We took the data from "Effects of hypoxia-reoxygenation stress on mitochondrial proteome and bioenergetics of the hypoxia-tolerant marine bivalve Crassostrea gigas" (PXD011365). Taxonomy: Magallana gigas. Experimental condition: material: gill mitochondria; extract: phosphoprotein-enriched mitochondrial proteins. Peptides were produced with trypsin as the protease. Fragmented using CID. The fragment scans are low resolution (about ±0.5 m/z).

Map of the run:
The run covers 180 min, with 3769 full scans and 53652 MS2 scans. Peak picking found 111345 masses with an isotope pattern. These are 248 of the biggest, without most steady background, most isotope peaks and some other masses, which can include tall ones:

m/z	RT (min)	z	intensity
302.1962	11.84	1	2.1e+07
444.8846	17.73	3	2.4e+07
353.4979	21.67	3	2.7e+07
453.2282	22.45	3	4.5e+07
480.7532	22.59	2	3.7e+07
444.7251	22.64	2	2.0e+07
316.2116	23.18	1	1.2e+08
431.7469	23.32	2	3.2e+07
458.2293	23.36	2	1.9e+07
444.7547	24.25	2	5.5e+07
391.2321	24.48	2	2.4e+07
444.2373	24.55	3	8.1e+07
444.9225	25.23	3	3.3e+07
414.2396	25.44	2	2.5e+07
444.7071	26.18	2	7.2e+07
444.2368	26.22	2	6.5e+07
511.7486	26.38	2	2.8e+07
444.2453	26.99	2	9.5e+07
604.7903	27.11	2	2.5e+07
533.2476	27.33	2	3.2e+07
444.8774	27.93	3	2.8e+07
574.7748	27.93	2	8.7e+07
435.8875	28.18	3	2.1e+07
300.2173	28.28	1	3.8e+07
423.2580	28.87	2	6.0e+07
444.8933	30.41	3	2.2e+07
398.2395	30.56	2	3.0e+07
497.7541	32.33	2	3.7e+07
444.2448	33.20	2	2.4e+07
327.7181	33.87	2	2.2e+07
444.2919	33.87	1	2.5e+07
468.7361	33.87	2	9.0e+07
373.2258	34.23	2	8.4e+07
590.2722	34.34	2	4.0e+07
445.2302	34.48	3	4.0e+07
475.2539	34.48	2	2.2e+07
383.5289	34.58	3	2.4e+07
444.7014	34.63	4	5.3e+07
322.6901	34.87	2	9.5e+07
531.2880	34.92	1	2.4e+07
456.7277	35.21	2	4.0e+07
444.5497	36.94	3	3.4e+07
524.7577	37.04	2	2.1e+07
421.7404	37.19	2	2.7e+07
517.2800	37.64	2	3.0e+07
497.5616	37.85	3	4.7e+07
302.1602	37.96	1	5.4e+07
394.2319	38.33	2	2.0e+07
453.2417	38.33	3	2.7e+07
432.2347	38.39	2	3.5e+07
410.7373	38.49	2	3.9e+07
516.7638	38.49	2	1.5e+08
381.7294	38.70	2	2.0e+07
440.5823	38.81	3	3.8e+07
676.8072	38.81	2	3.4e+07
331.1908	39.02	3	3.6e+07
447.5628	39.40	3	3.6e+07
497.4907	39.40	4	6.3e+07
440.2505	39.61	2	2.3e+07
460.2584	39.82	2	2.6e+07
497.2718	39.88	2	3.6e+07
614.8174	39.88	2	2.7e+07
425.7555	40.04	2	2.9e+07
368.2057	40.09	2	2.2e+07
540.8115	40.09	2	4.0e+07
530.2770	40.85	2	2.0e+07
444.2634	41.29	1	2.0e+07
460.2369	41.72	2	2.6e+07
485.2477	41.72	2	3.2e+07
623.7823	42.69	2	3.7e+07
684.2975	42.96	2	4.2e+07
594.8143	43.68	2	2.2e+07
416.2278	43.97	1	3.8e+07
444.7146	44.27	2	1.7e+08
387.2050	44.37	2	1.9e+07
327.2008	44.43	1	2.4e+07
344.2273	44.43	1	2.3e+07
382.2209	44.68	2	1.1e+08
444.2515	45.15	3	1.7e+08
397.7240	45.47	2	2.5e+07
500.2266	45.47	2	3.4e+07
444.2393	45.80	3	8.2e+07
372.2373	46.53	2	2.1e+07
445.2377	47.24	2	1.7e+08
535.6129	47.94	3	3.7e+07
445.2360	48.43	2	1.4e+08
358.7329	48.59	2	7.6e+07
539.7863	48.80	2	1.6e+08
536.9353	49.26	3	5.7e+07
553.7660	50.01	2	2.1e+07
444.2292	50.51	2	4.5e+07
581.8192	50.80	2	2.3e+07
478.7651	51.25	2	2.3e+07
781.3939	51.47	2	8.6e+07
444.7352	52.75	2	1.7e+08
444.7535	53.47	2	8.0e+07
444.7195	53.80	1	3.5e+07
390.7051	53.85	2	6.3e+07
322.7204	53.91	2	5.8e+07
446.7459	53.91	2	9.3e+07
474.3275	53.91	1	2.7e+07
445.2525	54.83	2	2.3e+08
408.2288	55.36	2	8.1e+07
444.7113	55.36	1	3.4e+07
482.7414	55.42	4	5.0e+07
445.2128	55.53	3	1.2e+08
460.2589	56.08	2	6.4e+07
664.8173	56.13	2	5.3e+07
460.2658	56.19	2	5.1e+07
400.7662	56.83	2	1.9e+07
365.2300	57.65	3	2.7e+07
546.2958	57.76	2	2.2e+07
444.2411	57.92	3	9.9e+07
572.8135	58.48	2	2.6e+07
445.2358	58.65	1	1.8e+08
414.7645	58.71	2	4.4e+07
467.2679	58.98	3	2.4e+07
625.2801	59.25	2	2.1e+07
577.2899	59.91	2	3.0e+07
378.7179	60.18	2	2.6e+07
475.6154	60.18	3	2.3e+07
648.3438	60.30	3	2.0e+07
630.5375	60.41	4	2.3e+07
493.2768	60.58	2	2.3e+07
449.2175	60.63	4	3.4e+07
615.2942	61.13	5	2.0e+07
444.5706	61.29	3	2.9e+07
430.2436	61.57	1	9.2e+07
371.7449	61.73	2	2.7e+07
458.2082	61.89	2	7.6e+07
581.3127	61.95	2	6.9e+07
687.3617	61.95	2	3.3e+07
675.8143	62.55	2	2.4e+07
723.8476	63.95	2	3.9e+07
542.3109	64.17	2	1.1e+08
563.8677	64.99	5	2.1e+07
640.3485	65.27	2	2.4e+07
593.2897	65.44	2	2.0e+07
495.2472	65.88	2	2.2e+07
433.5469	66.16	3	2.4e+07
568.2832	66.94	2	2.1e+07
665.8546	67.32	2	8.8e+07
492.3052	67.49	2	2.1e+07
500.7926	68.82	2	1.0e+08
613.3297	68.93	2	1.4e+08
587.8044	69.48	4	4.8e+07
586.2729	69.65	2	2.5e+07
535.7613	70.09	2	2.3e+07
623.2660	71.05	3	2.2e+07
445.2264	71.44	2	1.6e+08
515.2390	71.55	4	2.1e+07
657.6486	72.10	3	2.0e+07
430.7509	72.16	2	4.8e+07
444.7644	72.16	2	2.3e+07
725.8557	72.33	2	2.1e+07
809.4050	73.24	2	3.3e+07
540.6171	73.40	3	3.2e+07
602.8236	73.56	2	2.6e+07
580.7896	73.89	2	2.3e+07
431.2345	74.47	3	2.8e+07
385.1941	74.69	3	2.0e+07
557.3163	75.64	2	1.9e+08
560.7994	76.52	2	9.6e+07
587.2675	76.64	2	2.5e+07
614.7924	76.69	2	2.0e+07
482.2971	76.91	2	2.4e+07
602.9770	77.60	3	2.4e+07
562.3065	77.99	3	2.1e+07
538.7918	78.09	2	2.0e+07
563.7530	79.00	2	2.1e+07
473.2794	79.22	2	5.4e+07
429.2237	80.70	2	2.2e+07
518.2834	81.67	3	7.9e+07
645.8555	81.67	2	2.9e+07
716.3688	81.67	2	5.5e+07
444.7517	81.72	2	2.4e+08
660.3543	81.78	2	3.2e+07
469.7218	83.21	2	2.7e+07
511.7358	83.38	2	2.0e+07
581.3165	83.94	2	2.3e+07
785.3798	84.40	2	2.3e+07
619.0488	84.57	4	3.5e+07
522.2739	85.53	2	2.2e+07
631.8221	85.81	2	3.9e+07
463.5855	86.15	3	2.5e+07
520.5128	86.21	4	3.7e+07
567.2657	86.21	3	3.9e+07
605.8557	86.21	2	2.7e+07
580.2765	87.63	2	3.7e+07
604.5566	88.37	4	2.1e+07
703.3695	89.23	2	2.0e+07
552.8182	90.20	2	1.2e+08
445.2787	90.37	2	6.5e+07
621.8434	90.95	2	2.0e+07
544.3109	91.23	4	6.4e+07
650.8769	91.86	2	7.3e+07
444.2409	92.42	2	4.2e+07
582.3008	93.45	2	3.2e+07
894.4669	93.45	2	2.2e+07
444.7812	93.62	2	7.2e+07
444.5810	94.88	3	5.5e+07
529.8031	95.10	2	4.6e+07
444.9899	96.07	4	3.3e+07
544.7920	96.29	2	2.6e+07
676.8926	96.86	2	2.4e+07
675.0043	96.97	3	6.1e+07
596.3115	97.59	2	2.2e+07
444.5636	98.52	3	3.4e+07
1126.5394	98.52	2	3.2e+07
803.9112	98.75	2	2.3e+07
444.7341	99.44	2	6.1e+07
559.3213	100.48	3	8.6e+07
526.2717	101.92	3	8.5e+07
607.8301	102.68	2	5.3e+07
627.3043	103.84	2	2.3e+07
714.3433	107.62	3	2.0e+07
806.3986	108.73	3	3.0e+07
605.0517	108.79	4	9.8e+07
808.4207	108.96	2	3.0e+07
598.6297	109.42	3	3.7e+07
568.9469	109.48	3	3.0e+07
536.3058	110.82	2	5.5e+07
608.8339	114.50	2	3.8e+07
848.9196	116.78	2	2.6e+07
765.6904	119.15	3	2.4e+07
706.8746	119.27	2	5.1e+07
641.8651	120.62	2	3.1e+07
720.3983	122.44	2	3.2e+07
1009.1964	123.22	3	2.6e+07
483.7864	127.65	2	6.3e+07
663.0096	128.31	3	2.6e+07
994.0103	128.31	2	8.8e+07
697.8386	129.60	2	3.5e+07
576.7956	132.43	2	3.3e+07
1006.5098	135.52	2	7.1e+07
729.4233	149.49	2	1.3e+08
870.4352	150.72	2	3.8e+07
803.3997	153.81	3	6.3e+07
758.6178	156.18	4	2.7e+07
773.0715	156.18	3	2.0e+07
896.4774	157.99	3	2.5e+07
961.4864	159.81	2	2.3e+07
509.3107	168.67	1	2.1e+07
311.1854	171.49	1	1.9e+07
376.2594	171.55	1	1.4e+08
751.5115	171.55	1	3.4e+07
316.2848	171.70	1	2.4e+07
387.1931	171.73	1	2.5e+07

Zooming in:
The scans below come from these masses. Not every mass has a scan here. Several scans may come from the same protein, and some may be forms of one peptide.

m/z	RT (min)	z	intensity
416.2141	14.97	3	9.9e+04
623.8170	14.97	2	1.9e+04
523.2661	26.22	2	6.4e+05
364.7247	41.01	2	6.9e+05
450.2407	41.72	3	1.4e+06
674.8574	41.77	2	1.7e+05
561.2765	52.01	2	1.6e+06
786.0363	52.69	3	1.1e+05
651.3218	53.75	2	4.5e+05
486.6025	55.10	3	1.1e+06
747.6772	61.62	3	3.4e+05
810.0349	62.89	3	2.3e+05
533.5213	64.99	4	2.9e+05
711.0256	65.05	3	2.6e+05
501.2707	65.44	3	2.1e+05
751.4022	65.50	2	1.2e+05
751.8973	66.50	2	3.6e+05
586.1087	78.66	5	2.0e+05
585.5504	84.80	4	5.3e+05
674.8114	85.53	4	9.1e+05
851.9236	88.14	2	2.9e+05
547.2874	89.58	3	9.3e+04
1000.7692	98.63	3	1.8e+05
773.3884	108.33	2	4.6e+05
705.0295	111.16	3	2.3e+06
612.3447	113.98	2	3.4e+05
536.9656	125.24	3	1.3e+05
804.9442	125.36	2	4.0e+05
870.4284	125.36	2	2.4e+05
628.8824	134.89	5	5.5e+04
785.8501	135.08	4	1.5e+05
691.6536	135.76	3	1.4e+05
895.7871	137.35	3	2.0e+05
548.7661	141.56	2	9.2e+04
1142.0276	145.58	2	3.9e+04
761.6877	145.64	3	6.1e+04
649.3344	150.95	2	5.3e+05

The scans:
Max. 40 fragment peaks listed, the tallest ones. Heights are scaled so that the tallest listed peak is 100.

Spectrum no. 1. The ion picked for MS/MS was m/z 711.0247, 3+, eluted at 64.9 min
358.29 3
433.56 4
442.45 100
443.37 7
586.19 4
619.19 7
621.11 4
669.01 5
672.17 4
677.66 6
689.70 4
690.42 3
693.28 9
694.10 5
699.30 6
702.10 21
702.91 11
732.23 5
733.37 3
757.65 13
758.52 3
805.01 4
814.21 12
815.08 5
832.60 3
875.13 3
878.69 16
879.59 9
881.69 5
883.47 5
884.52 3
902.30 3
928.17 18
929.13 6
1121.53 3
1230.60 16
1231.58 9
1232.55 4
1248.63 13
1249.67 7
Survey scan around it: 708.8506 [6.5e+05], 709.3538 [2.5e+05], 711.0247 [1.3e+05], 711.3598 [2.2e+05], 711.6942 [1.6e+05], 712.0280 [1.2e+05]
Potential peptides:
1. EFVELC[Carbamidomethyl]LNKDPNNRPSAK	90%
From: non-specific serine/threonine protein kinase (A0A8W8IPC4, Magallana gigas)
Ions assigned: 358.29: b3-H2O, 442.45: y8++, 619.19: y16+++, 621.11: y11++, 677.66: y12++, 757.65: y13++, 805.01: y14-H2O++, 814.21: y14++, 878.69: y15++, 883.47: y8, 884.52: y8 13C, 928.17: y16++, 1230.60: b10-H2O, 1231.58: b10-H2O 13C, 1248.63: b10, 1249.67: b10 13C

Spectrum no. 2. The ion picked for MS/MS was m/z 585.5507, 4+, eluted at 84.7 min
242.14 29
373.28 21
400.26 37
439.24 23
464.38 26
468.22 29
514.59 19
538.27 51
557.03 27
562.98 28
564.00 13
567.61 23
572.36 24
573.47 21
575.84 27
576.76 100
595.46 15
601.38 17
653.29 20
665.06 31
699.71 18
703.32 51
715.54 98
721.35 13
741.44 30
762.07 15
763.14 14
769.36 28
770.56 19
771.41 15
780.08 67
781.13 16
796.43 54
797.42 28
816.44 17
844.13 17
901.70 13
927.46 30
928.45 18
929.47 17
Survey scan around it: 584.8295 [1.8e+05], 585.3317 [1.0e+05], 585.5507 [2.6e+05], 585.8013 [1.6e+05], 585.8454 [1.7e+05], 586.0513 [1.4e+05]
Potential peptides:
1. HGMLVDQETDEIHIPLNHIK	90%
From: Transketolase-like pyrimidine-binding domain-containing protein (A0A8W8IA51, Magallana gigas)
Ions assigned: 242.14: y2-H2O, 439.24: b4, 538.27: b5, 653.29: b6, 665.06: y11++, 703.32: y6-H2O, 715.54: y12++, 721.35: y6, 780.08: y13++, 816.44: y7-H2O, 844.13: y14++, 901.70: y15++

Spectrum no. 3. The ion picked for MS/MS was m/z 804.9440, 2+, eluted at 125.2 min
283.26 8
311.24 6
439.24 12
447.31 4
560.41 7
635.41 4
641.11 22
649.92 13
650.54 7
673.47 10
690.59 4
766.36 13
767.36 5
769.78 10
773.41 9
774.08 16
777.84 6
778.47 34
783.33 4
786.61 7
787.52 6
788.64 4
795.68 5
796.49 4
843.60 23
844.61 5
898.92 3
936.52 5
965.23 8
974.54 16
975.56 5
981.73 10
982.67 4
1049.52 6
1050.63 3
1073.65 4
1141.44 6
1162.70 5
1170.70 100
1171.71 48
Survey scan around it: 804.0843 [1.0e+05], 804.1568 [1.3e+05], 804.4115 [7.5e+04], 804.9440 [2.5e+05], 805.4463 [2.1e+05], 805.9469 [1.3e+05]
Potential peptides:
1. FYQPVMGIILQTAK	99%
From: Arylformamidase (A0A8W8JWM8, Magallana gigas)
Ions assigned: 283.26: a2, 311.24: b2, 439.24: b3, 447.31: y4, 560.41: y5, 635.41: b5, 641.11: y12-H2O++, 649.92: y12++, 673.47: y6, 766.36: b6, 767.36: b6 13C, 786.61: y7, 843.60: y8, 844.61: y8 13C, 936.52: b8, 974.54: y9, 975.56: y9 13C, 1049.52: b9, 1050.63: b9 13C, 1073.65: y10, 1162.70: b10, 1170.70: y11, 1171.71: y11 13C

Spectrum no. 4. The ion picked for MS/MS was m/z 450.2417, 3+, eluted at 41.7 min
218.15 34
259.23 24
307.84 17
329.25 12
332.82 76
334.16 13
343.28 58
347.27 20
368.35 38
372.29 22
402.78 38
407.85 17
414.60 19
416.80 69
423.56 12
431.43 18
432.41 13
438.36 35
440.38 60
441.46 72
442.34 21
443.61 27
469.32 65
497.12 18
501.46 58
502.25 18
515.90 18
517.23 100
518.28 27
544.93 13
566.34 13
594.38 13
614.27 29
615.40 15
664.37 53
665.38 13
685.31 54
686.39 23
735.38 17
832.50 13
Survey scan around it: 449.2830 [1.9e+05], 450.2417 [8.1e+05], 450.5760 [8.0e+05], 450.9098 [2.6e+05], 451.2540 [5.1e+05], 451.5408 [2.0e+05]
Potential peptides:
1. VKGEAEAFAVEAK	99%
From: Band 7 domain-containing protein (A0A8W8L6N7, Magallana gigas)
Ions assigned: 218.15: y2, 259.23: y5++, 307.84: b6++, 332.82: y6++, 334.16: b7-H2O++, 343.28: b7++, 347.27: y3, 368.35: y7++, 407.85: b8-H2O++, 416.80: b8++, 517.23: y5, 518.28: y5 13C, 566.34: b11++, 614.27: b6, 615.40: b6 13C, 664.37: y6, 665.38: y6 13C, 685.31: b7, 686.39: b7 13C, 735.38: y7, 832.50: b8

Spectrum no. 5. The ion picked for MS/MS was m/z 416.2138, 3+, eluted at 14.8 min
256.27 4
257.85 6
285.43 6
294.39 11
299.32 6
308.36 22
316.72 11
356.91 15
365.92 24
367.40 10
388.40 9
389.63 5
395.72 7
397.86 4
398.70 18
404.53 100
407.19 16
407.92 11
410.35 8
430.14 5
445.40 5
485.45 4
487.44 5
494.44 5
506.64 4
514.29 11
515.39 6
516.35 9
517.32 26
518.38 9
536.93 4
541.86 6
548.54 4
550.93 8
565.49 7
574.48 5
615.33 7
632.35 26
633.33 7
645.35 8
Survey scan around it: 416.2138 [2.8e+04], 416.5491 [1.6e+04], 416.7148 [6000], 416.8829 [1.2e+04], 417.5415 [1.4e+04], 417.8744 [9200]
Potential peptides:
1. VREETDEQLK	99%
From: Essential for reactive oxygen species protein (A0A8W8NYL8, Magallana gigas)
Ions assigned: 256.27: b2, 308.36: b5++, 316.72: y5++, 356.91: b6-H2O++, 365.92: b6++, 367.40: y6++, 388.40: y3, 410.35: precursor-H2O+++, 494.44: b8++, 514.29: b4, 517.32: y4, 518.38: y4 13C, 550.93: b9++, 574.48: y9++, 615.33: b5, 632.35: y5, 633.33: y5 13C

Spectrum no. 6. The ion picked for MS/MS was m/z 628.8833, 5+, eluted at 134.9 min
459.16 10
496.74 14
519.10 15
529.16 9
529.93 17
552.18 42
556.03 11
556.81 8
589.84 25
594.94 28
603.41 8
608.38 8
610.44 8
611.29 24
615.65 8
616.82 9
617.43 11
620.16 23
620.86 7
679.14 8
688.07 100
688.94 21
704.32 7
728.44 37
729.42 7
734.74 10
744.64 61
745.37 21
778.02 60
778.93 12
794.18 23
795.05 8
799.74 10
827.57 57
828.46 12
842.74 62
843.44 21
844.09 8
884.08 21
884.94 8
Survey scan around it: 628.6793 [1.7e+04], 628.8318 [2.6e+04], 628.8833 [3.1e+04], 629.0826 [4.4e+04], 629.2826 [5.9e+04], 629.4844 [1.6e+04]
Potential peptides:
1. DEHDHVYEDGEEVVLWMNTVGPYHNR	90%
From: Transmembrane 9 superfamily member (A0A8W8MZX0, Magallana gigas)
Ions assigned: 519.10: b13+++, 552.18: b14+++, 589.84: b15+++, 594.94: y10++, 688.07: y11++, 728.44: b12++, 744.64: y12++, 778.02: b13++, 794.18: y13++, 827.57: b14++, 843.44: y14++, 884.08: b15++

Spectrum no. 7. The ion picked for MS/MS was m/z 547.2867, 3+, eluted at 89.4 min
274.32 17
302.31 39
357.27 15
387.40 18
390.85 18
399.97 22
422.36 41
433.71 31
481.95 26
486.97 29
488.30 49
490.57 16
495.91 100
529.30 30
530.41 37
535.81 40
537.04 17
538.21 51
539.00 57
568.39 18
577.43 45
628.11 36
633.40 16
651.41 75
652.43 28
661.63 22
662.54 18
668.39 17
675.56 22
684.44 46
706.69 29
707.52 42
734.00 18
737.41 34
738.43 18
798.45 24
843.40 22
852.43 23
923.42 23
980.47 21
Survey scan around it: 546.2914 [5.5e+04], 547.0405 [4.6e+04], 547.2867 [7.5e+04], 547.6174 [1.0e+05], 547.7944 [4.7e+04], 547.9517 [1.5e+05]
Potential peptides: unidentified

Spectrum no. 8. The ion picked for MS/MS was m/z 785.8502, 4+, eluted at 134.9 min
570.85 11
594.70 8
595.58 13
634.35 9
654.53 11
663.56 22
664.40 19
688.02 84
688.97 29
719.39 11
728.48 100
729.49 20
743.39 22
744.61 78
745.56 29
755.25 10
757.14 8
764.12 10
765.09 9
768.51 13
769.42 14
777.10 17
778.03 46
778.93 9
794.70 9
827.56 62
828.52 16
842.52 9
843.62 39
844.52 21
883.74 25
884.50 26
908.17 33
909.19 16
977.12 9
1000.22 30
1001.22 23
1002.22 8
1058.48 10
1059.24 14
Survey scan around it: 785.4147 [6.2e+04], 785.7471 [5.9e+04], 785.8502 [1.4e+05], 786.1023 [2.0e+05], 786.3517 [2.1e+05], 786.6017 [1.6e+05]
Same neutral mass as scan 6, in a different charge state and at about the same time. Shared peaks include scan 6's b12++, b13++, b14++, y11++, y12++ and y14++.
Potential peptides:
1. DEHDHVYEDGEEVVLWMNTVGPYHNR	90%
From: Transmembrane 9 superfamily member (A0A8W8MZX0, Magallana gigas)
Ions assigned: 570.85: b9++, 634.35: b5, 688.02: y11++, 728.48: b12++, 743.39: y6, 744.61: y12++, 778.03: b13++, 827.56: b14++, 842.52: y7, 843.62: y14++, 908.17: y15++, 977.12: b16++, 1058.48: y18++

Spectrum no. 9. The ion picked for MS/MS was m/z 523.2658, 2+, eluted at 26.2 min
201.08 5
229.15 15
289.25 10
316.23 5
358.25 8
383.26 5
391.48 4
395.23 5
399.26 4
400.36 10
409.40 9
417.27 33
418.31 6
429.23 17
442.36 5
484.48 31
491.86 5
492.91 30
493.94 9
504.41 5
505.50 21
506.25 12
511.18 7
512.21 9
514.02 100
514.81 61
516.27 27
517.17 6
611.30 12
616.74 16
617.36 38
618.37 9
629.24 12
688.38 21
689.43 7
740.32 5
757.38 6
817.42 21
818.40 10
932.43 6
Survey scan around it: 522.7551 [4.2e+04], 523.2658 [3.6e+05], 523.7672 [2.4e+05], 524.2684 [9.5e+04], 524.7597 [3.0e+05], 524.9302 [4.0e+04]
Potential peptides:
1. IDEATVQNR	99%
From: Transketolase-like pyrimidine-binding domain-containing protein (A0A8W8IA51, Magallana gigas)
Ions assigned: 201.08: a2, 229.15: b2, 289.25: y2, 358.25: b3, 399.26: y3-H2O, 400.36: y7-H2O++ or y3-NH3, 409.40: y7++, 417.27: y3, 418.31: y3 13C, 429.23: b4, 512.21: b5-H2O, 514.02: precursor-H2O++, 516.27: y4, 517.17: y4 13C, 611.30: b6-H2O, 617.36: y5, 618.37: y5 13C, 629.24: b6, 688.38: y6, 689.43: y6 13C, 740.32: b7-NH3, 757.38: b7, 817.42: y7, 818.40: y7 13C, 932.43: y8

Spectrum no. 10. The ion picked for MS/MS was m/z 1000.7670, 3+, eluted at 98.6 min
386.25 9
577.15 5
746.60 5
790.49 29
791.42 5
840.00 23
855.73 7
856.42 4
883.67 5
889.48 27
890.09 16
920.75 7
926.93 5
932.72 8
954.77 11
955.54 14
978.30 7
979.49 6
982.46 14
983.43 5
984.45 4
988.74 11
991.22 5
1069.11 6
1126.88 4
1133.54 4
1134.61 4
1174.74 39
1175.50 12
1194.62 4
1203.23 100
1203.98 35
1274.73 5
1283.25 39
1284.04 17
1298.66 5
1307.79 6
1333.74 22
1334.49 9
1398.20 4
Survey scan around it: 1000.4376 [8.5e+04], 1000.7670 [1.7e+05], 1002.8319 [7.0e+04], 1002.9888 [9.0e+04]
Potential peptides:
1. GFETC[Carbamidomethyl]GPNEVMVVSGC[Carbamidomethyl]C[Carbamidomethyl]HSGSTFIPGGR isolated at M+1	98%
From: Band 7 domain-containing protein (A0A8W8L6N7, Magallana gigas)
Ions assigned: 386.25: y4, 577.15: b5-H2O, 790.49: y15++, 840.00: y16++, 889.48: y17++ or y25+++, 932.72: y26+++, 954.77: y18++, 1069.11: y20++, 1126.88: b21++, 1174.74: y22++, 1203.23: y23++, 1283.25: y24++, 1298.66: b24-H2O++, 1307.79: b24++, 1333.74: y25++, 1398.20: y26++

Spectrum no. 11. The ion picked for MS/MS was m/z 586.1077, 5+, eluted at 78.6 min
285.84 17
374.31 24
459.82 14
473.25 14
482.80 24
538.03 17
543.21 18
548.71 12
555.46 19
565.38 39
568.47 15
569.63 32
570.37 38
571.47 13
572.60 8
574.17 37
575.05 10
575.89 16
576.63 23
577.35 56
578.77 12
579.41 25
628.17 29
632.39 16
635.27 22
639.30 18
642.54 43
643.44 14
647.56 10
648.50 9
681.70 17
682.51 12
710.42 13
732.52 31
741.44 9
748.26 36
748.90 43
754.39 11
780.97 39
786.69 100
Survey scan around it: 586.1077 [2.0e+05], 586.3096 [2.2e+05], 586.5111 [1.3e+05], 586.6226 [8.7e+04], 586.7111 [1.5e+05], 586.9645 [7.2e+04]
Potential peptides:
1. YNNKDVHVSLIPNPSHLEANNPVAVGK	90%
From: Transketolase-like pyrimidine-binding domain-containing protein (A0A8W8IA51, Magallana gigas)
Ions assigned: 285.84: y6++, 374.31: y4, 473.25: y5, 570.37: y6, 571.47: y6 13C, 635.27: b5, 642.54: b11++, 748.26: b13++, 786.69: b21+++

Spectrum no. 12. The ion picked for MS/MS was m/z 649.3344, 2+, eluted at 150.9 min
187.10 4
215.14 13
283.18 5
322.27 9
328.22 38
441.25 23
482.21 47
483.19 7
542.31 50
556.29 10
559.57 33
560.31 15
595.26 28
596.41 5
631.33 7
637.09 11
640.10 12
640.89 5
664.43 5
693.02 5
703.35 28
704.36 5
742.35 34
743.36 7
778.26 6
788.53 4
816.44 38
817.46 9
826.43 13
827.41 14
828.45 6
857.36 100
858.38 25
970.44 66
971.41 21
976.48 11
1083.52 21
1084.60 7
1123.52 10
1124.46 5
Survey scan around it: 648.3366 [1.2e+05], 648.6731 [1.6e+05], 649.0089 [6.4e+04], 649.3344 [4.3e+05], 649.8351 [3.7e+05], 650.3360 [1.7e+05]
Potential peptides:
1. DVIIDFIC[Carbamidomethyl]FR	99%
From: Transketolase-like pyrimidine-binding domain-containing protein (A0A8W8IA51, Magallana gigas)
Ions assigned: 187.10: a2, 215.14: b2, 322.27: y2, 328.22: b3, 441.25: b4, 482.21: y3, 483.19: y3 13C, 542.31: y8++, 556.29: b5, 595.26: y4, 596.41: y4 13C, 640.10: precursor-H2O++, 703.35: b6, 704.36: b6 13C, 742.35: y5, 743.36: y5 13C, 788.53: a7, 816.44: b7, 817.46: b7 13C, 857.36: y6, 858.38: y6 13C, 970.44: y7, 971.41: y7 13C, 976.48: b8, 1083.52: y8, 1084.60: y8 13C, 1123.52: b9, 1124.46: b9 13C

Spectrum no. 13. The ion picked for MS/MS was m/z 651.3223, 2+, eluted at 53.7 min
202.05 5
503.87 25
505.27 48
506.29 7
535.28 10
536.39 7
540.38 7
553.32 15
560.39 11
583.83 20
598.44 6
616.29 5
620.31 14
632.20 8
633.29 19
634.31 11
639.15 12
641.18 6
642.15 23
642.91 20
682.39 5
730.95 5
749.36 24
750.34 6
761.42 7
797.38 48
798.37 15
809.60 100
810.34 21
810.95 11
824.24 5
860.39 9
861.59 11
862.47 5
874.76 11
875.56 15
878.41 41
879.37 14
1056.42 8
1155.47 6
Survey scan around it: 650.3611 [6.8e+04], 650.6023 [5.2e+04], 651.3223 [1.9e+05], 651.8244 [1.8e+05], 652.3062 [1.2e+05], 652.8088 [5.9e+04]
Potential peptides:
1. [Gln->pyro-Glu]-QAIKEEDMQVK	99%
From: Band 7 domain-containing protein (A0A8W8L6N7, Magallana gigas)
Ions assigned: 503.87: y8++, 505.27: y4, 506.29: y4 13C, 535.28: b5-H2O, 553.32: b5, 560.39: y9++, 620.31: y5, 642.15: precursor-H2O++, 682.39: b6, 749.36: y6, 750.34: y6 13C, 797.38: b7, 798.37: b7 13C, 860.39: y7-H2O, 878.41: y7, 879.37: y7 13C, 1056.42: b9, 1155.47: b10

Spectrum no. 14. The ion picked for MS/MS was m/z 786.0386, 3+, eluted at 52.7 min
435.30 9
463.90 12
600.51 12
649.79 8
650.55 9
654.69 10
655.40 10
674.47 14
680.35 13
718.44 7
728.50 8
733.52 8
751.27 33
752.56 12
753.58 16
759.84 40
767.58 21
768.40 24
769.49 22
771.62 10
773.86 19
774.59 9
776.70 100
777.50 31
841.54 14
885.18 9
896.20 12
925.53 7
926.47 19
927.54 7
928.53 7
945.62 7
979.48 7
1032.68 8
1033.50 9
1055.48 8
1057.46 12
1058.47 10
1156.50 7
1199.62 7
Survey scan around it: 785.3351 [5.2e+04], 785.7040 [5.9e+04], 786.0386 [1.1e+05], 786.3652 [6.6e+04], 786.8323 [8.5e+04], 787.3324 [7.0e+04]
Potential peptides:
1. RPAESEEEEVGSEHDSVITVR isolated at M+1	90%
From: Arylformamidase (A0A8W8JWM8, Magallana gigas)
Ions assigned: 463.90: y8++, 600.51: y11++, 649.79: y12++, 674.47: y6, 841.54: b15++, 885.18: b16++, 925.53: b17-H2O++, 926.47: y8, 927.54: y8 13C, 1032.68: b19-H2O++, 1055.48: y9, 1057.46: b9, 1156.50: b10, 1199.62: y11

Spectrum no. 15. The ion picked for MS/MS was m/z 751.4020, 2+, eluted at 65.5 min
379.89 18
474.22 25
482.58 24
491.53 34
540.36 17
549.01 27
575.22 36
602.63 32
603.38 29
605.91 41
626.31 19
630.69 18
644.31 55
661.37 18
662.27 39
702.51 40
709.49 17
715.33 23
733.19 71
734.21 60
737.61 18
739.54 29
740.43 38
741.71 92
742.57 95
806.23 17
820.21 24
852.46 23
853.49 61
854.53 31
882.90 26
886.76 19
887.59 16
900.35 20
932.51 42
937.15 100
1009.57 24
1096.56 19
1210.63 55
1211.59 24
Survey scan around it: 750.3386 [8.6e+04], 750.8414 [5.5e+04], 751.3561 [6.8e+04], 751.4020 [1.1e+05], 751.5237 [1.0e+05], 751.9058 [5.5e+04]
Potential peptides:
1. YQNSGVIHLTELK	99%
From: Copine-3 (A0A8W8K425, Magallana gigas)
Ions assigned: 549.01: y10++, 603.38: y5, 605.91: y11++, 740.43: y6, 742.57: precursor-H2O++, 853.49: y7, 854.53: y7 13C, 1009.57: y9, 1096.56: y10 or b10-NH3, 1210.63: y11, 1211.59: y11 13C

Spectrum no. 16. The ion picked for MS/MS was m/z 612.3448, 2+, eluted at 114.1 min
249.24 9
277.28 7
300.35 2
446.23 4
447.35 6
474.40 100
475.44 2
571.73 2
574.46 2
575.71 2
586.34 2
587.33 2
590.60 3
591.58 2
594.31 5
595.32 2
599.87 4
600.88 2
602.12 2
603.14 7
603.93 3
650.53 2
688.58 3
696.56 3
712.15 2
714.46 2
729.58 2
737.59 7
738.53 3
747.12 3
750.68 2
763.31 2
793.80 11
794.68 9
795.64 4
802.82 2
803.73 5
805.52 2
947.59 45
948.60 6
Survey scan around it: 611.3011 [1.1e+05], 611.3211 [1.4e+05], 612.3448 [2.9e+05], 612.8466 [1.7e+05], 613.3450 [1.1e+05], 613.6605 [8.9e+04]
Potential peptides:
1. YIPLYIQWK	95%
From: Arylformamidase (A0A8W8JWM8, Magallana gigas)
Ions assigned: 249.24: a2, 277.28: b2, 474.40: y7++, 574.46: y4, 737.59: y5, 738.53: y5 13C, 947.59: y7, 948.60: y7 13C

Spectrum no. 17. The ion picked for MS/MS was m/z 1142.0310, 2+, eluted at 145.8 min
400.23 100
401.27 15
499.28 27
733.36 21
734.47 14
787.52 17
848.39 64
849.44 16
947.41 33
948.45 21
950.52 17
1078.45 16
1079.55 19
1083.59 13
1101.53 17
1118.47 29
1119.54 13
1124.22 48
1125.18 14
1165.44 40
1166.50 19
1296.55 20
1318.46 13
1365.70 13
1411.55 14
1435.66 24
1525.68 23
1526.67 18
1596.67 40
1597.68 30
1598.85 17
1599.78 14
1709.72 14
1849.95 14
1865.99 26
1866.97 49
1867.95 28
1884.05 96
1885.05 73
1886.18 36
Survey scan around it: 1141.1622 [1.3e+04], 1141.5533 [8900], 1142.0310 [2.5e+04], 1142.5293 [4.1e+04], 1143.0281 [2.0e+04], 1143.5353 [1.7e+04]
Potential peptides:
1. AWNTTLADNMSMVDSFVPQR	99%
From: Transketolase-like pyrimidine-binding domain-containing protein (A0A8W8IA51, Magallana gigas)
Ions assigned: 400.23: y3, 401.27: y3 13C, 499.28: y4, 733.36: y6, 848.39: y7, 849.44: y7 13C, 947.41: y8, 948.45: y8 13C, 1078.45: y9, 1101.53: b10-NH3, 1118.47: b10, 1119.54: b10 13C, 1165.44: y10, 1166.50: y10 13C, 1296.55: y11, 1318.46: b12-H2O, 1435.66: b13, 1525.68: y13, 1526.67: y13 13C, 1596.67: y14, 1597.68: y14 13C, 1709.72: y15

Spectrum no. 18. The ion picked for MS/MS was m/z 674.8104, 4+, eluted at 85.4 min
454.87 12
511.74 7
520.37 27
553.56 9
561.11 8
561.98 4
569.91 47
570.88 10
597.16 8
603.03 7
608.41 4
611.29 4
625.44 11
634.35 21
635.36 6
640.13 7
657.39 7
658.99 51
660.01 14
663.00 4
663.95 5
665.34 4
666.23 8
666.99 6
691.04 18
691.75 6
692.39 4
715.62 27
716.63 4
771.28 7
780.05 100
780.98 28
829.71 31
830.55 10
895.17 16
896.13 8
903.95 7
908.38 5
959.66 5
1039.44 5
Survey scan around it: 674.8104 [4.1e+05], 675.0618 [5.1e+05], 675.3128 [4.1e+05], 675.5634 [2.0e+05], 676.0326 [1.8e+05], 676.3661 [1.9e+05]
Potential peptides:
1. SSHQANPGEMVEIPLNEDEKSTHF	90%
From: a variant or close relative of Uncharacterized protein (CGI_10007697, K1P7Q3, Magallana gigas)
Ions assigned: 454.87: b9++, 520.37: b10++ or y13+++, 553.56: y14+++ or y9++, 569.91: b11++, 625.44: b6 or b12-H2O++, 634.35: b12++, 658.99: y11++ or y17+++, 691.04: b13++, 715.62: y12++, 780.05: y13++, 829.71: y14++, 895.17: y15++, 908.38: b9, 959.66: y16++

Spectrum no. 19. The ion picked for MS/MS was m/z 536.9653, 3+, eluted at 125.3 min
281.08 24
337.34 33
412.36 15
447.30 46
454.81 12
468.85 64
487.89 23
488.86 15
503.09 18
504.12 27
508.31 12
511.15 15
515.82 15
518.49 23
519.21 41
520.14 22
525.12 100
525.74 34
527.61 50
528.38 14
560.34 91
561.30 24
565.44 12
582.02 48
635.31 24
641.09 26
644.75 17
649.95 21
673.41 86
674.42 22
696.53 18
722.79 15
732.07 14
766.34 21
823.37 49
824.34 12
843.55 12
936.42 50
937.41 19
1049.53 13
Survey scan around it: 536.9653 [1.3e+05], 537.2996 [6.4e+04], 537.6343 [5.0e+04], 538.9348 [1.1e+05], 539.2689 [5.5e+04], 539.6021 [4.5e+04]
Same neutral mass as scan 3, in a different charge state and at about the same time. The peaks in common include that scan's b6, b8, b9, y4, y5, y6, y8 and y12++.
Potential peptides:
1. FYQPVMGIILQTAK	99%
From: Arylformamidase (A0A8W8JWM8, Magallana gigas)
Ions assigned: 337.34: y6++, 412.36: b7++, 447.30: y4, 468.85: b8++, 487.89: y9++, 519.21: b4-NH3, 525.12: b9++, 560.34: y5, 561.30: y5 13C, 582.02: b10++, 635.31: b5, 641.09: y12-H2O++, 649.95: y12++, 673.41: y6, 674.42: y6 13C, 696.53: b12++, 732.07: b13++, 766.34: b6, 823.37: b7, 824.34: b7 13C, 843.55: y8, 936.42: b8, 937.41: b8 13C, 1049.53: b9

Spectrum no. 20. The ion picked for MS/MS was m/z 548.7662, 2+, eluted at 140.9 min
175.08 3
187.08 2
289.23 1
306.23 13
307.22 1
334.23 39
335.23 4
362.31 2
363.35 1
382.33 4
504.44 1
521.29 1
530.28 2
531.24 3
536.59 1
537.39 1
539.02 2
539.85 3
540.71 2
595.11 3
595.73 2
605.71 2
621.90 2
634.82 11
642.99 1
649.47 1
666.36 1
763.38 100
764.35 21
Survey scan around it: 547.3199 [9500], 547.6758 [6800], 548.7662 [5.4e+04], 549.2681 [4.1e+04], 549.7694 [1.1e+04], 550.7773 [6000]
Potential peptides: not identified

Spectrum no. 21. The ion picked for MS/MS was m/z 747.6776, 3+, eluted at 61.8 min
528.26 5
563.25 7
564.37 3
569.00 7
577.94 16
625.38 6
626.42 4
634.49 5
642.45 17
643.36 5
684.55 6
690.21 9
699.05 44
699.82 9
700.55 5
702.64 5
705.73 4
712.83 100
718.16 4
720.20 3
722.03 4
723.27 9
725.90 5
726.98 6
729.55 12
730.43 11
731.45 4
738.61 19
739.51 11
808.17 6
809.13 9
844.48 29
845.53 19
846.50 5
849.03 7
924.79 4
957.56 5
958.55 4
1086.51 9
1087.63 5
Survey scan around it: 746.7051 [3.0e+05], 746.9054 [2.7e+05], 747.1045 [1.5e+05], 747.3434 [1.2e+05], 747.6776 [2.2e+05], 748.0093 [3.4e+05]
Potential peptides:
1. SSHQANPGEM[Oxidation]VEIPLNEDEK isolated at M+1	90%
From: Uncharacterized protein (CGI_10007697, K1P7Q3, Magallana gigas)
Ions assigned: 528.26: b10++, 577.94: b11++, 625.38: b6, 642.45: b12++, 690.21: b13-H2O++ or b13-NH3++, 699.05: b13++, 712.83: y19-H2O+++ or y19-NH3+++, 738.61: b14-H2O++, 844.48: y7, 845.53: y7 13C, 957.56: y8, 1086.51: y9, 1087.63: y9 13C

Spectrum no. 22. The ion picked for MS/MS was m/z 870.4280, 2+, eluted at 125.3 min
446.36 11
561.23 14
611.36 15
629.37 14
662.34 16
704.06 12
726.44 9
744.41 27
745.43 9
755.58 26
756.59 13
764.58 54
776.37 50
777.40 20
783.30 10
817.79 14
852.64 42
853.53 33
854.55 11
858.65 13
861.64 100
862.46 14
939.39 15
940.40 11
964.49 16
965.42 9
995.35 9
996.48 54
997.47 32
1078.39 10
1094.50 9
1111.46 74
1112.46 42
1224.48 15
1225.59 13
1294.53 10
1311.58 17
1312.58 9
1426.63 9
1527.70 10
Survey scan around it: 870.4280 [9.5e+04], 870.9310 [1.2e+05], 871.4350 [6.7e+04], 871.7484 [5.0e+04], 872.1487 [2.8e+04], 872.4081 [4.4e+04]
Potential peptides:
1. VLTDSLDGYNTDWLK	99%
From: D-2-hydroxyglutarate dehydrogenase, mitochondrial (A0A8W8KA21, Magallana gigas)
Ions assigned: 446.36: y3, 561.23: y4, 611.36: b6-H2O, 629.37: b6, 662.34: y5, 726.44: b7-H2O, 744.41: b7, 745.43: b7 13C, 764.58: y13++, 776.37: y6, 777.40: y6 13C, 783.30: b8-H2O, 861.64: precursor-H2O++, 939.39: y7, 940.40: y7 13C, 964.49: b9, 965.42: b9 13C, 996.48: y8, 997.47: y8 13C, 1078.39: b10, 1094.50: y9-NH3, 1111.46: y9, 1112.46: y9 13C, 1224.48: y10, 1225.59: y10 13C, 1294.53: b12, 1311.58: y11, 1312.58: y11 13C, 1426.63: y12, 1527.70: y13

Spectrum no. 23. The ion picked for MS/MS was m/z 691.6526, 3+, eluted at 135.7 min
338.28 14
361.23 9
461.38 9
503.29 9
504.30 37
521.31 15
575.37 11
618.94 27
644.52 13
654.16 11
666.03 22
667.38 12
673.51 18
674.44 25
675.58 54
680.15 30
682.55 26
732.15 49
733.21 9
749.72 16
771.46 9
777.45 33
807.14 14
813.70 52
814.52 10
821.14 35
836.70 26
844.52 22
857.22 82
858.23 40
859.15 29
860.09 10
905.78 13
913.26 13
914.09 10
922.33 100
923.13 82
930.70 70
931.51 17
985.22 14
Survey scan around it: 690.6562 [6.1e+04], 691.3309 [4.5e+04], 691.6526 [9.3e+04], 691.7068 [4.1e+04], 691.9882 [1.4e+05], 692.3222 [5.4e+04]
Potential peptides:
1. NDMSYIISNLGHFQDYR	99%
From: Tyrosine-protein kinase receptor (CGI_10003373, K1PS76, Magallana gigas)
Ions assigned: 338.28: y2, 361.23: b3, 575.37: y9++, 618.94: y10++, 673.51: b12++, 675.58: y11++, 732.15: y12++, 813.70: y13++, 857.22: y14++, 922.33: y7

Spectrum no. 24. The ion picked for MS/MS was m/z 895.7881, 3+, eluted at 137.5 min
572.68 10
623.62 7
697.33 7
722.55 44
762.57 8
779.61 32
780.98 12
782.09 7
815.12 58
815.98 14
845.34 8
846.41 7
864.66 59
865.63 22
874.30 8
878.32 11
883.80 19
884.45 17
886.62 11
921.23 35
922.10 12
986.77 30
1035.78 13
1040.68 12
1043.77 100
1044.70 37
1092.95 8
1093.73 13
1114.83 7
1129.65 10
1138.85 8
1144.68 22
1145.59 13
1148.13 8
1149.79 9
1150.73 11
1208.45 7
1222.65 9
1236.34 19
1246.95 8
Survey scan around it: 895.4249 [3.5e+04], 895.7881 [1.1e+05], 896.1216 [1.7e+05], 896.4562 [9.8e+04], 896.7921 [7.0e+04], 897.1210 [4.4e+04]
Potential peptides:
1. VDGDNVNMLVANPTTPAQYFHLLR	99%
From: Transketolase-like pyrimidine-binding domain-containing protein (A0A8W8IA51, Magallana gigas)
Ions assigned: 623.62: y10++, 697.33: b7-NH3, 722.55: y12++, 762.57: b15-H2O++, 779.61: y13++, 815.12: y14++, 845.34: b8, 864.66: y15++, 921.23: y16++, 986.77: y17++, 1043.77: y18++, 1092.95: y19++, 1144.68: y9, 1145.59: y9 13C, 1236.34: y22++

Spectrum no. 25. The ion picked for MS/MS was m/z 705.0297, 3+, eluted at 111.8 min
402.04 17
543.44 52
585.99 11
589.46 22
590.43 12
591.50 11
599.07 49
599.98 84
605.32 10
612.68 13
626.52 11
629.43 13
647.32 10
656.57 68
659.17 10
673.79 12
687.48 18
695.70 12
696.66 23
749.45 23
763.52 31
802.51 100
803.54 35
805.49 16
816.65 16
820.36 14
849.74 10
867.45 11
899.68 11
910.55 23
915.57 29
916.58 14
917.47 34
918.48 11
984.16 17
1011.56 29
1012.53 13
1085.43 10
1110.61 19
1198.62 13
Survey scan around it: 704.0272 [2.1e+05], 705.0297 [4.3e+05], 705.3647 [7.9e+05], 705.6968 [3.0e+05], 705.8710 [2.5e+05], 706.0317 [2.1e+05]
Potential peptides: no confident match

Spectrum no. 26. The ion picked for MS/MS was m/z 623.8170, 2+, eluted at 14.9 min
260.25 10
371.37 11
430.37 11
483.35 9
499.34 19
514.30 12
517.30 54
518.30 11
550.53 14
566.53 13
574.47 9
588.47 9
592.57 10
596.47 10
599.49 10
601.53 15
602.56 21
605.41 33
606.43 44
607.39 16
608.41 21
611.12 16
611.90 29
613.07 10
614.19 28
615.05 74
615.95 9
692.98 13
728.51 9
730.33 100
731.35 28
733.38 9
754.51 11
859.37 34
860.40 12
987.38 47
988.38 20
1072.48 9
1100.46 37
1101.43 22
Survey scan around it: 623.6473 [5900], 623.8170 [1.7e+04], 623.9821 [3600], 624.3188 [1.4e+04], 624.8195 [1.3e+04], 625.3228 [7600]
Same neutral mass as scan 5, at another charge and at about the same time. The peaks in common include that scan's b4, y4 and y9++.
Potential peptides:
1. VREETDEQLK	99%
From: Essential for reactive oxygen species protein (A0A8W8NYL8, Magallana gigas)
Ions assigned: 260.25: y2, 430.37: b7++, 499.34: y4-H2O, 514.30: b4, 517.30: y4, 518.30: y4 13C, 574.47: y9++, 615.05: precursor-H2O++, 730.33: b6, 731.35: b6 13C, 733.38: y6, 859.37: b7, 860.40: b7 13C, 987.38: b8, 988.38: b8 13C, 1072.48: a9, 1100.46: b9, 1101.43: b9 13C

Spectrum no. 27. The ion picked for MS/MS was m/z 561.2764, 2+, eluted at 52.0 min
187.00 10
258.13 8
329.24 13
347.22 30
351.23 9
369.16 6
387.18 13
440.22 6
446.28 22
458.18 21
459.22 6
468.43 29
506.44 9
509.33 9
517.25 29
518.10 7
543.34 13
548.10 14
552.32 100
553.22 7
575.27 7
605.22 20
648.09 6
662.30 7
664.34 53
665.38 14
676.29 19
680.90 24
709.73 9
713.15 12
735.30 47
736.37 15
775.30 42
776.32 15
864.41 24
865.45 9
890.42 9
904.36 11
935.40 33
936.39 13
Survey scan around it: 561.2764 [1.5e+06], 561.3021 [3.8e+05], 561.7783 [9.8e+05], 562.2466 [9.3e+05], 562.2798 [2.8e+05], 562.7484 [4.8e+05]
Against scan 4, the neutral mass is about 227.17 Da lighter. Recurring here: scan 4's y3, y5, y6 and y7. Shifted by that mass: scan 4's b6 to 387.18 (b4 here), b7 to 458.18 (b5 here), b8 to 605.22 (b6 here).
Potential peptides:
1. GEAEAFAVEAK	99%
From: Band 7 domain-containing protein (A0A8W8L6N7, Magallana gigas)
Ions assigned: 187.00: b2, 258.13: b3, 329.24: y3-H2O, 347.22: y3, 369.16: b4-H2O, 387.18: b4, 440.22: b5-H2O, 446.28: y4, 458.18: b5, 468.43: y9++, 517.25: y5, 518.10: y5 13C, 552.32: precursor-H2O++, 605.22: b6, 664.34: y6, 665.38: y6 13C, 676.29: b7, 735.30: y7, 736.37: y7 13C, 775.30: b8, 776.32: b8 13C, 864.41: y8, 865.45: y8 13C, 904.36: b9, 935.40: y9, 936.39: y9 13C

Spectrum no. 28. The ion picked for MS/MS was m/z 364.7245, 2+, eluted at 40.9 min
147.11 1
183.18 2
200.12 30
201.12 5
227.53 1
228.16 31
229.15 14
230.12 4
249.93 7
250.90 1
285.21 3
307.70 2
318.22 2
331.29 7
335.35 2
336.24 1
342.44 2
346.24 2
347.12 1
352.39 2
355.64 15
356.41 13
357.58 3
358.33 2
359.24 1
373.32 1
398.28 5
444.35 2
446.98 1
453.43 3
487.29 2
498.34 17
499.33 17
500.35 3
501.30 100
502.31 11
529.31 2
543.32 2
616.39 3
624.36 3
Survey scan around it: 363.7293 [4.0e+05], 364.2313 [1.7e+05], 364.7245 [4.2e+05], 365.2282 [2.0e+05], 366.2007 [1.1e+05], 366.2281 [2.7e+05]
Potential peptides:
1. NIGLGVR	95%
From: FAD-dependent oxidoreductase domain-containing protein 1 (A0A8W8LD85, Magallana gigas)
Ions assigned: 200.12: a2, 228.16: b2, 285.21: b3, 307.70: y6++, 331.29: y3, 355.64: precursor-H2O++, 398.28: b4, 444.35: y4, 501.30: y5, 502.31: y5 13C

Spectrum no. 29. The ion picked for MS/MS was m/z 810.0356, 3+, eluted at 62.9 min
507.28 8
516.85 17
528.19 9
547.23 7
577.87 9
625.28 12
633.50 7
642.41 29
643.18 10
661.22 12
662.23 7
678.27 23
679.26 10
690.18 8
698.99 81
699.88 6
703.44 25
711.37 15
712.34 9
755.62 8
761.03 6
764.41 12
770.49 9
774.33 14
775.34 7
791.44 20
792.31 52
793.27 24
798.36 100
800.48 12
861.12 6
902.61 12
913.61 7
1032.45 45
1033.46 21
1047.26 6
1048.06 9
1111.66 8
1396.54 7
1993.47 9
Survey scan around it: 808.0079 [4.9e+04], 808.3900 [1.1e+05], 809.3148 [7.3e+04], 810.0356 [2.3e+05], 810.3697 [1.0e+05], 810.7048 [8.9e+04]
Potential peptides:
1. SSHQANPGEM[Oxidation]VEIPLNEDEKST	90%
From: Uncharacterized protein (CGI_10007697, K1P7Q3, Magallana gigas)
Ions assigned: 516.85: y9++, 528.19: b10++, 577.87: b11++, 625.28: b6, 633.50: b12-H2O++, 642.41: b12++, 678.27: y12-H2O++, 698.99: b13++, 761.03: y13++, 770.49: b21+++, 861.12: b16++, 902.61: y16++, 1032.45: y9, 1033.46: y9 13C, 1047.26: b19++, 1111.66: b20++, 1396.54: b13

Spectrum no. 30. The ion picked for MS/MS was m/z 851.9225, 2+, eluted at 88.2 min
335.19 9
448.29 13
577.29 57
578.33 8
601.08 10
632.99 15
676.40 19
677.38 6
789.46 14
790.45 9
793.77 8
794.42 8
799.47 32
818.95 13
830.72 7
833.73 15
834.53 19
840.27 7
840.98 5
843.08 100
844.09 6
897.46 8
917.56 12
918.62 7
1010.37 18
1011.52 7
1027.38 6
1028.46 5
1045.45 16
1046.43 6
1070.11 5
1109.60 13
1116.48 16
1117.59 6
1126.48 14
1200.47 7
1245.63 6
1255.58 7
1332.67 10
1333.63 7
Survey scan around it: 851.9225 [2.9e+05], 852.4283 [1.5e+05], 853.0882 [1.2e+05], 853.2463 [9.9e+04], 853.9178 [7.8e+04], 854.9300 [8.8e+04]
Potential peptides:
1. QEISEAQQLVEIC[Carbamidomethyl]R	99%
From: Coatomer subunit alpha (CGI_10027347, K1QET2, Magallana gigas)
Ions assigned: 335.19: y2, 448.29: y3, 577.29: y4, 578.33: y4 13C, 676.40: y5, 677.38: y5 13C, 789.46: y6, 790.45: y6 13C, 843.08: precursor-H2O++, 897.46: b8-NH3, 917.56: y7, 918.62: y7 13C, 1027.38: b9, 1045.45: y8, 1046.43: y8 13C, 1109.60: b10-NH3, 1116.48: y9, 1117.59: y9 13C, 1126.48: b10, 1245.63: y10, 1255.58: b11, 1332.67: y11, 1333.63: y11 13C

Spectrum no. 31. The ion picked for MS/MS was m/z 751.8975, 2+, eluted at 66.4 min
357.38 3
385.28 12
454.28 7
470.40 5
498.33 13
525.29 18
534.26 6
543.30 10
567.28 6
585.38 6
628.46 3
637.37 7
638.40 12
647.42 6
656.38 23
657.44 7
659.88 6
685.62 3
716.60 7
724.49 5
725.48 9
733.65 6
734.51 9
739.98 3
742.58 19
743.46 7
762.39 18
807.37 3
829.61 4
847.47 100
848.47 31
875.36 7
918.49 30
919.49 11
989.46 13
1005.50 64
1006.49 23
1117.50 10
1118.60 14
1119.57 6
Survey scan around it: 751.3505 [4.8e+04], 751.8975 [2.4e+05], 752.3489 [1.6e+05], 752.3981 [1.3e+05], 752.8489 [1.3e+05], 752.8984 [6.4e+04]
Potential peptides:
1. IAAEISAPLC[Propionamide]QTSK	30%
From: Band 7 domain-containing protein (A0A8W8L6N7, Magallana gigas), if the peptide is right
Ions assigned: 357.38: a4, 385.28: b4, 470.40: a5, 498.33: b5, 567.28: b6-H2O, 585.38: b6, 628.46: a7, 637.37: y5, 638.40: b7-H2O, 656.38: b7, 657.44: b7 13C, 659.88: y12++, 725.48: a8, 847.47: y7, 848.47: y7 13C, 918.49: y8, 919.49: y8 13C, 1005.50: y9, 1006.49: y9 13C, 1118.60: y10, 1119.57: y10 13C

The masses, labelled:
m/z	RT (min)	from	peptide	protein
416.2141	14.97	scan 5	VREETDEQLK	Essential for reactive oxygen species protein (A0A8W8NYL8)
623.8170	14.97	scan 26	VREETDEQLK	Essential for reactive oxygen species protein (A0A8W8NYL8)
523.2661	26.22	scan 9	IDEATVQNR	Transketolase-like pyrimidine-binding domain-containing protein (A0A8W8IA51)
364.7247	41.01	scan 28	NIGLGVR	FAD-dependent oxidoreductase domain-containing protein 1 (A0A8W8LD85)
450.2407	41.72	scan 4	VKGEAEAFAVEAK	Band 7 domain-containing protein (A0A8W8L6N7)
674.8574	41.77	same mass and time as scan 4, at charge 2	VKGEAEAFAVEAK	Band 7 domain-containing protein (A0A8W8L6N7)
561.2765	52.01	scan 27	GEAEAFAVEAK	Band 7 domain-containing protein (A0A8W8L6N7)
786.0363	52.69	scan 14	RPAESEEEEVGSEHDSVITVR isolated at M+1	Arylformamidase (A0A8W8JWM8)
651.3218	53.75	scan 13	[Gln->pyro-Glu]-QAIKEEDMQVK	Band 7 domain-containing protein (A0A8W8L6N7)
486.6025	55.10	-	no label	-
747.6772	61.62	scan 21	SSHQANPGEM[Oxidation]VEIPLNEDEK isolated at M+1	Uncharacterized protein (K1P7Q3)
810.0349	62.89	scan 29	SSHQANPGEM[Oxidation]VEIPLNEDEKST	Uncharacterized protein (K1P7Q3)
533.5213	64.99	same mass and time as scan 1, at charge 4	EFVELC[Carbamidomethyl]LNKDPNNRPSAK	non-specific serine/threonine protein kinase (A0A8W8IPC4)
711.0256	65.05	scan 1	EFVELC[Carbamidomethyl]LNKDPNNRPSAK	non-specific serine/threonine protein kinase (A0A8W8IPC4)
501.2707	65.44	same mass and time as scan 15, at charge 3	YQNSGVIHLTELK	Copine-3 (A0A8W8K425)
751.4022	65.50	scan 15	YQNSGVIHLTELK	Copine-3 (A0A8W8K425)
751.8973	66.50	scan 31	IAAEISAPLC[Propionamide]QTSK (only a guess)	Band 7 domain-containing protein (A0A8W8L6N7), if the peptide is right
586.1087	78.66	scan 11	YNNKDVHVSLIPNPSHLEANNPVAVGK	Transketolase-like pyrimidine-binding domain-containing protein (A0A8W8IA51)
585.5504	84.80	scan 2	HGMLVDQETDEIHIPLNHIK	Transketolase-like pyrimidine-binding domain-containing protein (A0A8W8IA51)
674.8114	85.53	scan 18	SSHQANPGEMVEIPLNEDEKSTHF	a variant or close relative of Uncharacterized protein (K1P7Q3)
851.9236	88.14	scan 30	QEISEAQQLVEIC[Carbamidomethyl]R	Coatomer subunit alpha (K1QET2)
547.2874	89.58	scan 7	no label	-
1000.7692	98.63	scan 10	GFETC[Carbamidomethyl]GPNEVMVVSGC[Carbamidomethyl]C[Carbamidomethyl]HSGSTFIPGGR isolated at M+1	Band 7 domain-containing protein (A0A8W8L6N7)
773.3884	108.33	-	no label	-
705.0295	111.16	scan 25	no label	-
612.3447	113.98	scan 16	YIPLYIQWK	Arylformamidase (A0A8W8JWM8)
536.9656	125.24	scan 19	FYQPVMGIILQTAK	Arylformamidase (A0A8W8JWM8)
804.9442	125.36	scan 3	FYQPVMGIILQTAK	Arylformamidase (A0A8W8JWM8)
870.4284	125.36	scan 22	VLTDSLDGYNTDWLK	D-2-hydroxyglutarate dehydrogenase, mitochondrial (A0A8W8KA21)
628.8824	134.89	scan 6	DEHDHVYEDGEEVVLWMNTVGPYHNR	Transmembrane 9 superfamily member (A0A8W8MZX0)
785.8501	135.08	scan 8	DEHDHVYEDGEEVVLWMNTVGPYHNR	Transmembrane 9 superfamily member (A0A8W8MZX0)
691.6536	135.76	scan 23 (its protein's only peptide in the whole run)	NDMSYIISNLGHFQDYR	Tyrosine-protein kinase receptor (K1PS76) (rests on one peptide)
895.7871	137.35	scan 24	VDGDNVNMLVANPTTPAQYFHLLR	Transketolase-like pyrimidine-binding domain-containing protein (A0A8W8IA51)
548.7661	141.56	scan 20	no label	-
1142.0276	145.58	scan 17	AWNTTLADNMSMVDSFVPQR	Transketolase-like pyrimidine-binding domain-containing protein (A0A8W8IA51)
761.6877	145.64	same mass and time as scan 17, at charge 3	AWNTTLADNMSMVDSFVPQR	Transketolase-like pyrimidine-binding domain-containing protein (A0A8W8IA51)
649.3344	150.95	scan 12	DVIIDFIC[Carbamidomethyl]FR	Transketolase-like pyrimidine-binding domain-containing protein (A0A8W8IA51)

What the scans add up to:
- Scans 2, 9, 11, 12, 17 and 24: 6 peptides of Transketolase-like pyrimidine-binding domain-containing protein (A0A8W8IA51, Magallana gigas). These scans cover residues 45-53, 276-302, 421-430, 482-501, 603-622 and 725-748 of its 915 residues.
- Scans 3, 14, 16 and 19: 3 peptides of Arylformamidase (A0A8W8JWM8, Magallana gigas). These scans cover residues 71-79, 340-360 and 490-503 of its 509 residues.
- Scans 4, 10, 13 and 27: 4 peptides of Band 7 domain-containing protein (A0A8W8L6N7, Magallana gigas). These scans cover residues 2-29, 257-267 and 328-340 of its 436 residues. Scan 31 may belong here too.
- Scans 18, 21 and 29: 3 peptides of Uncharacterized protein (CGI_10007697, K1P7Q3, Magallana gigas) or of its close relatives.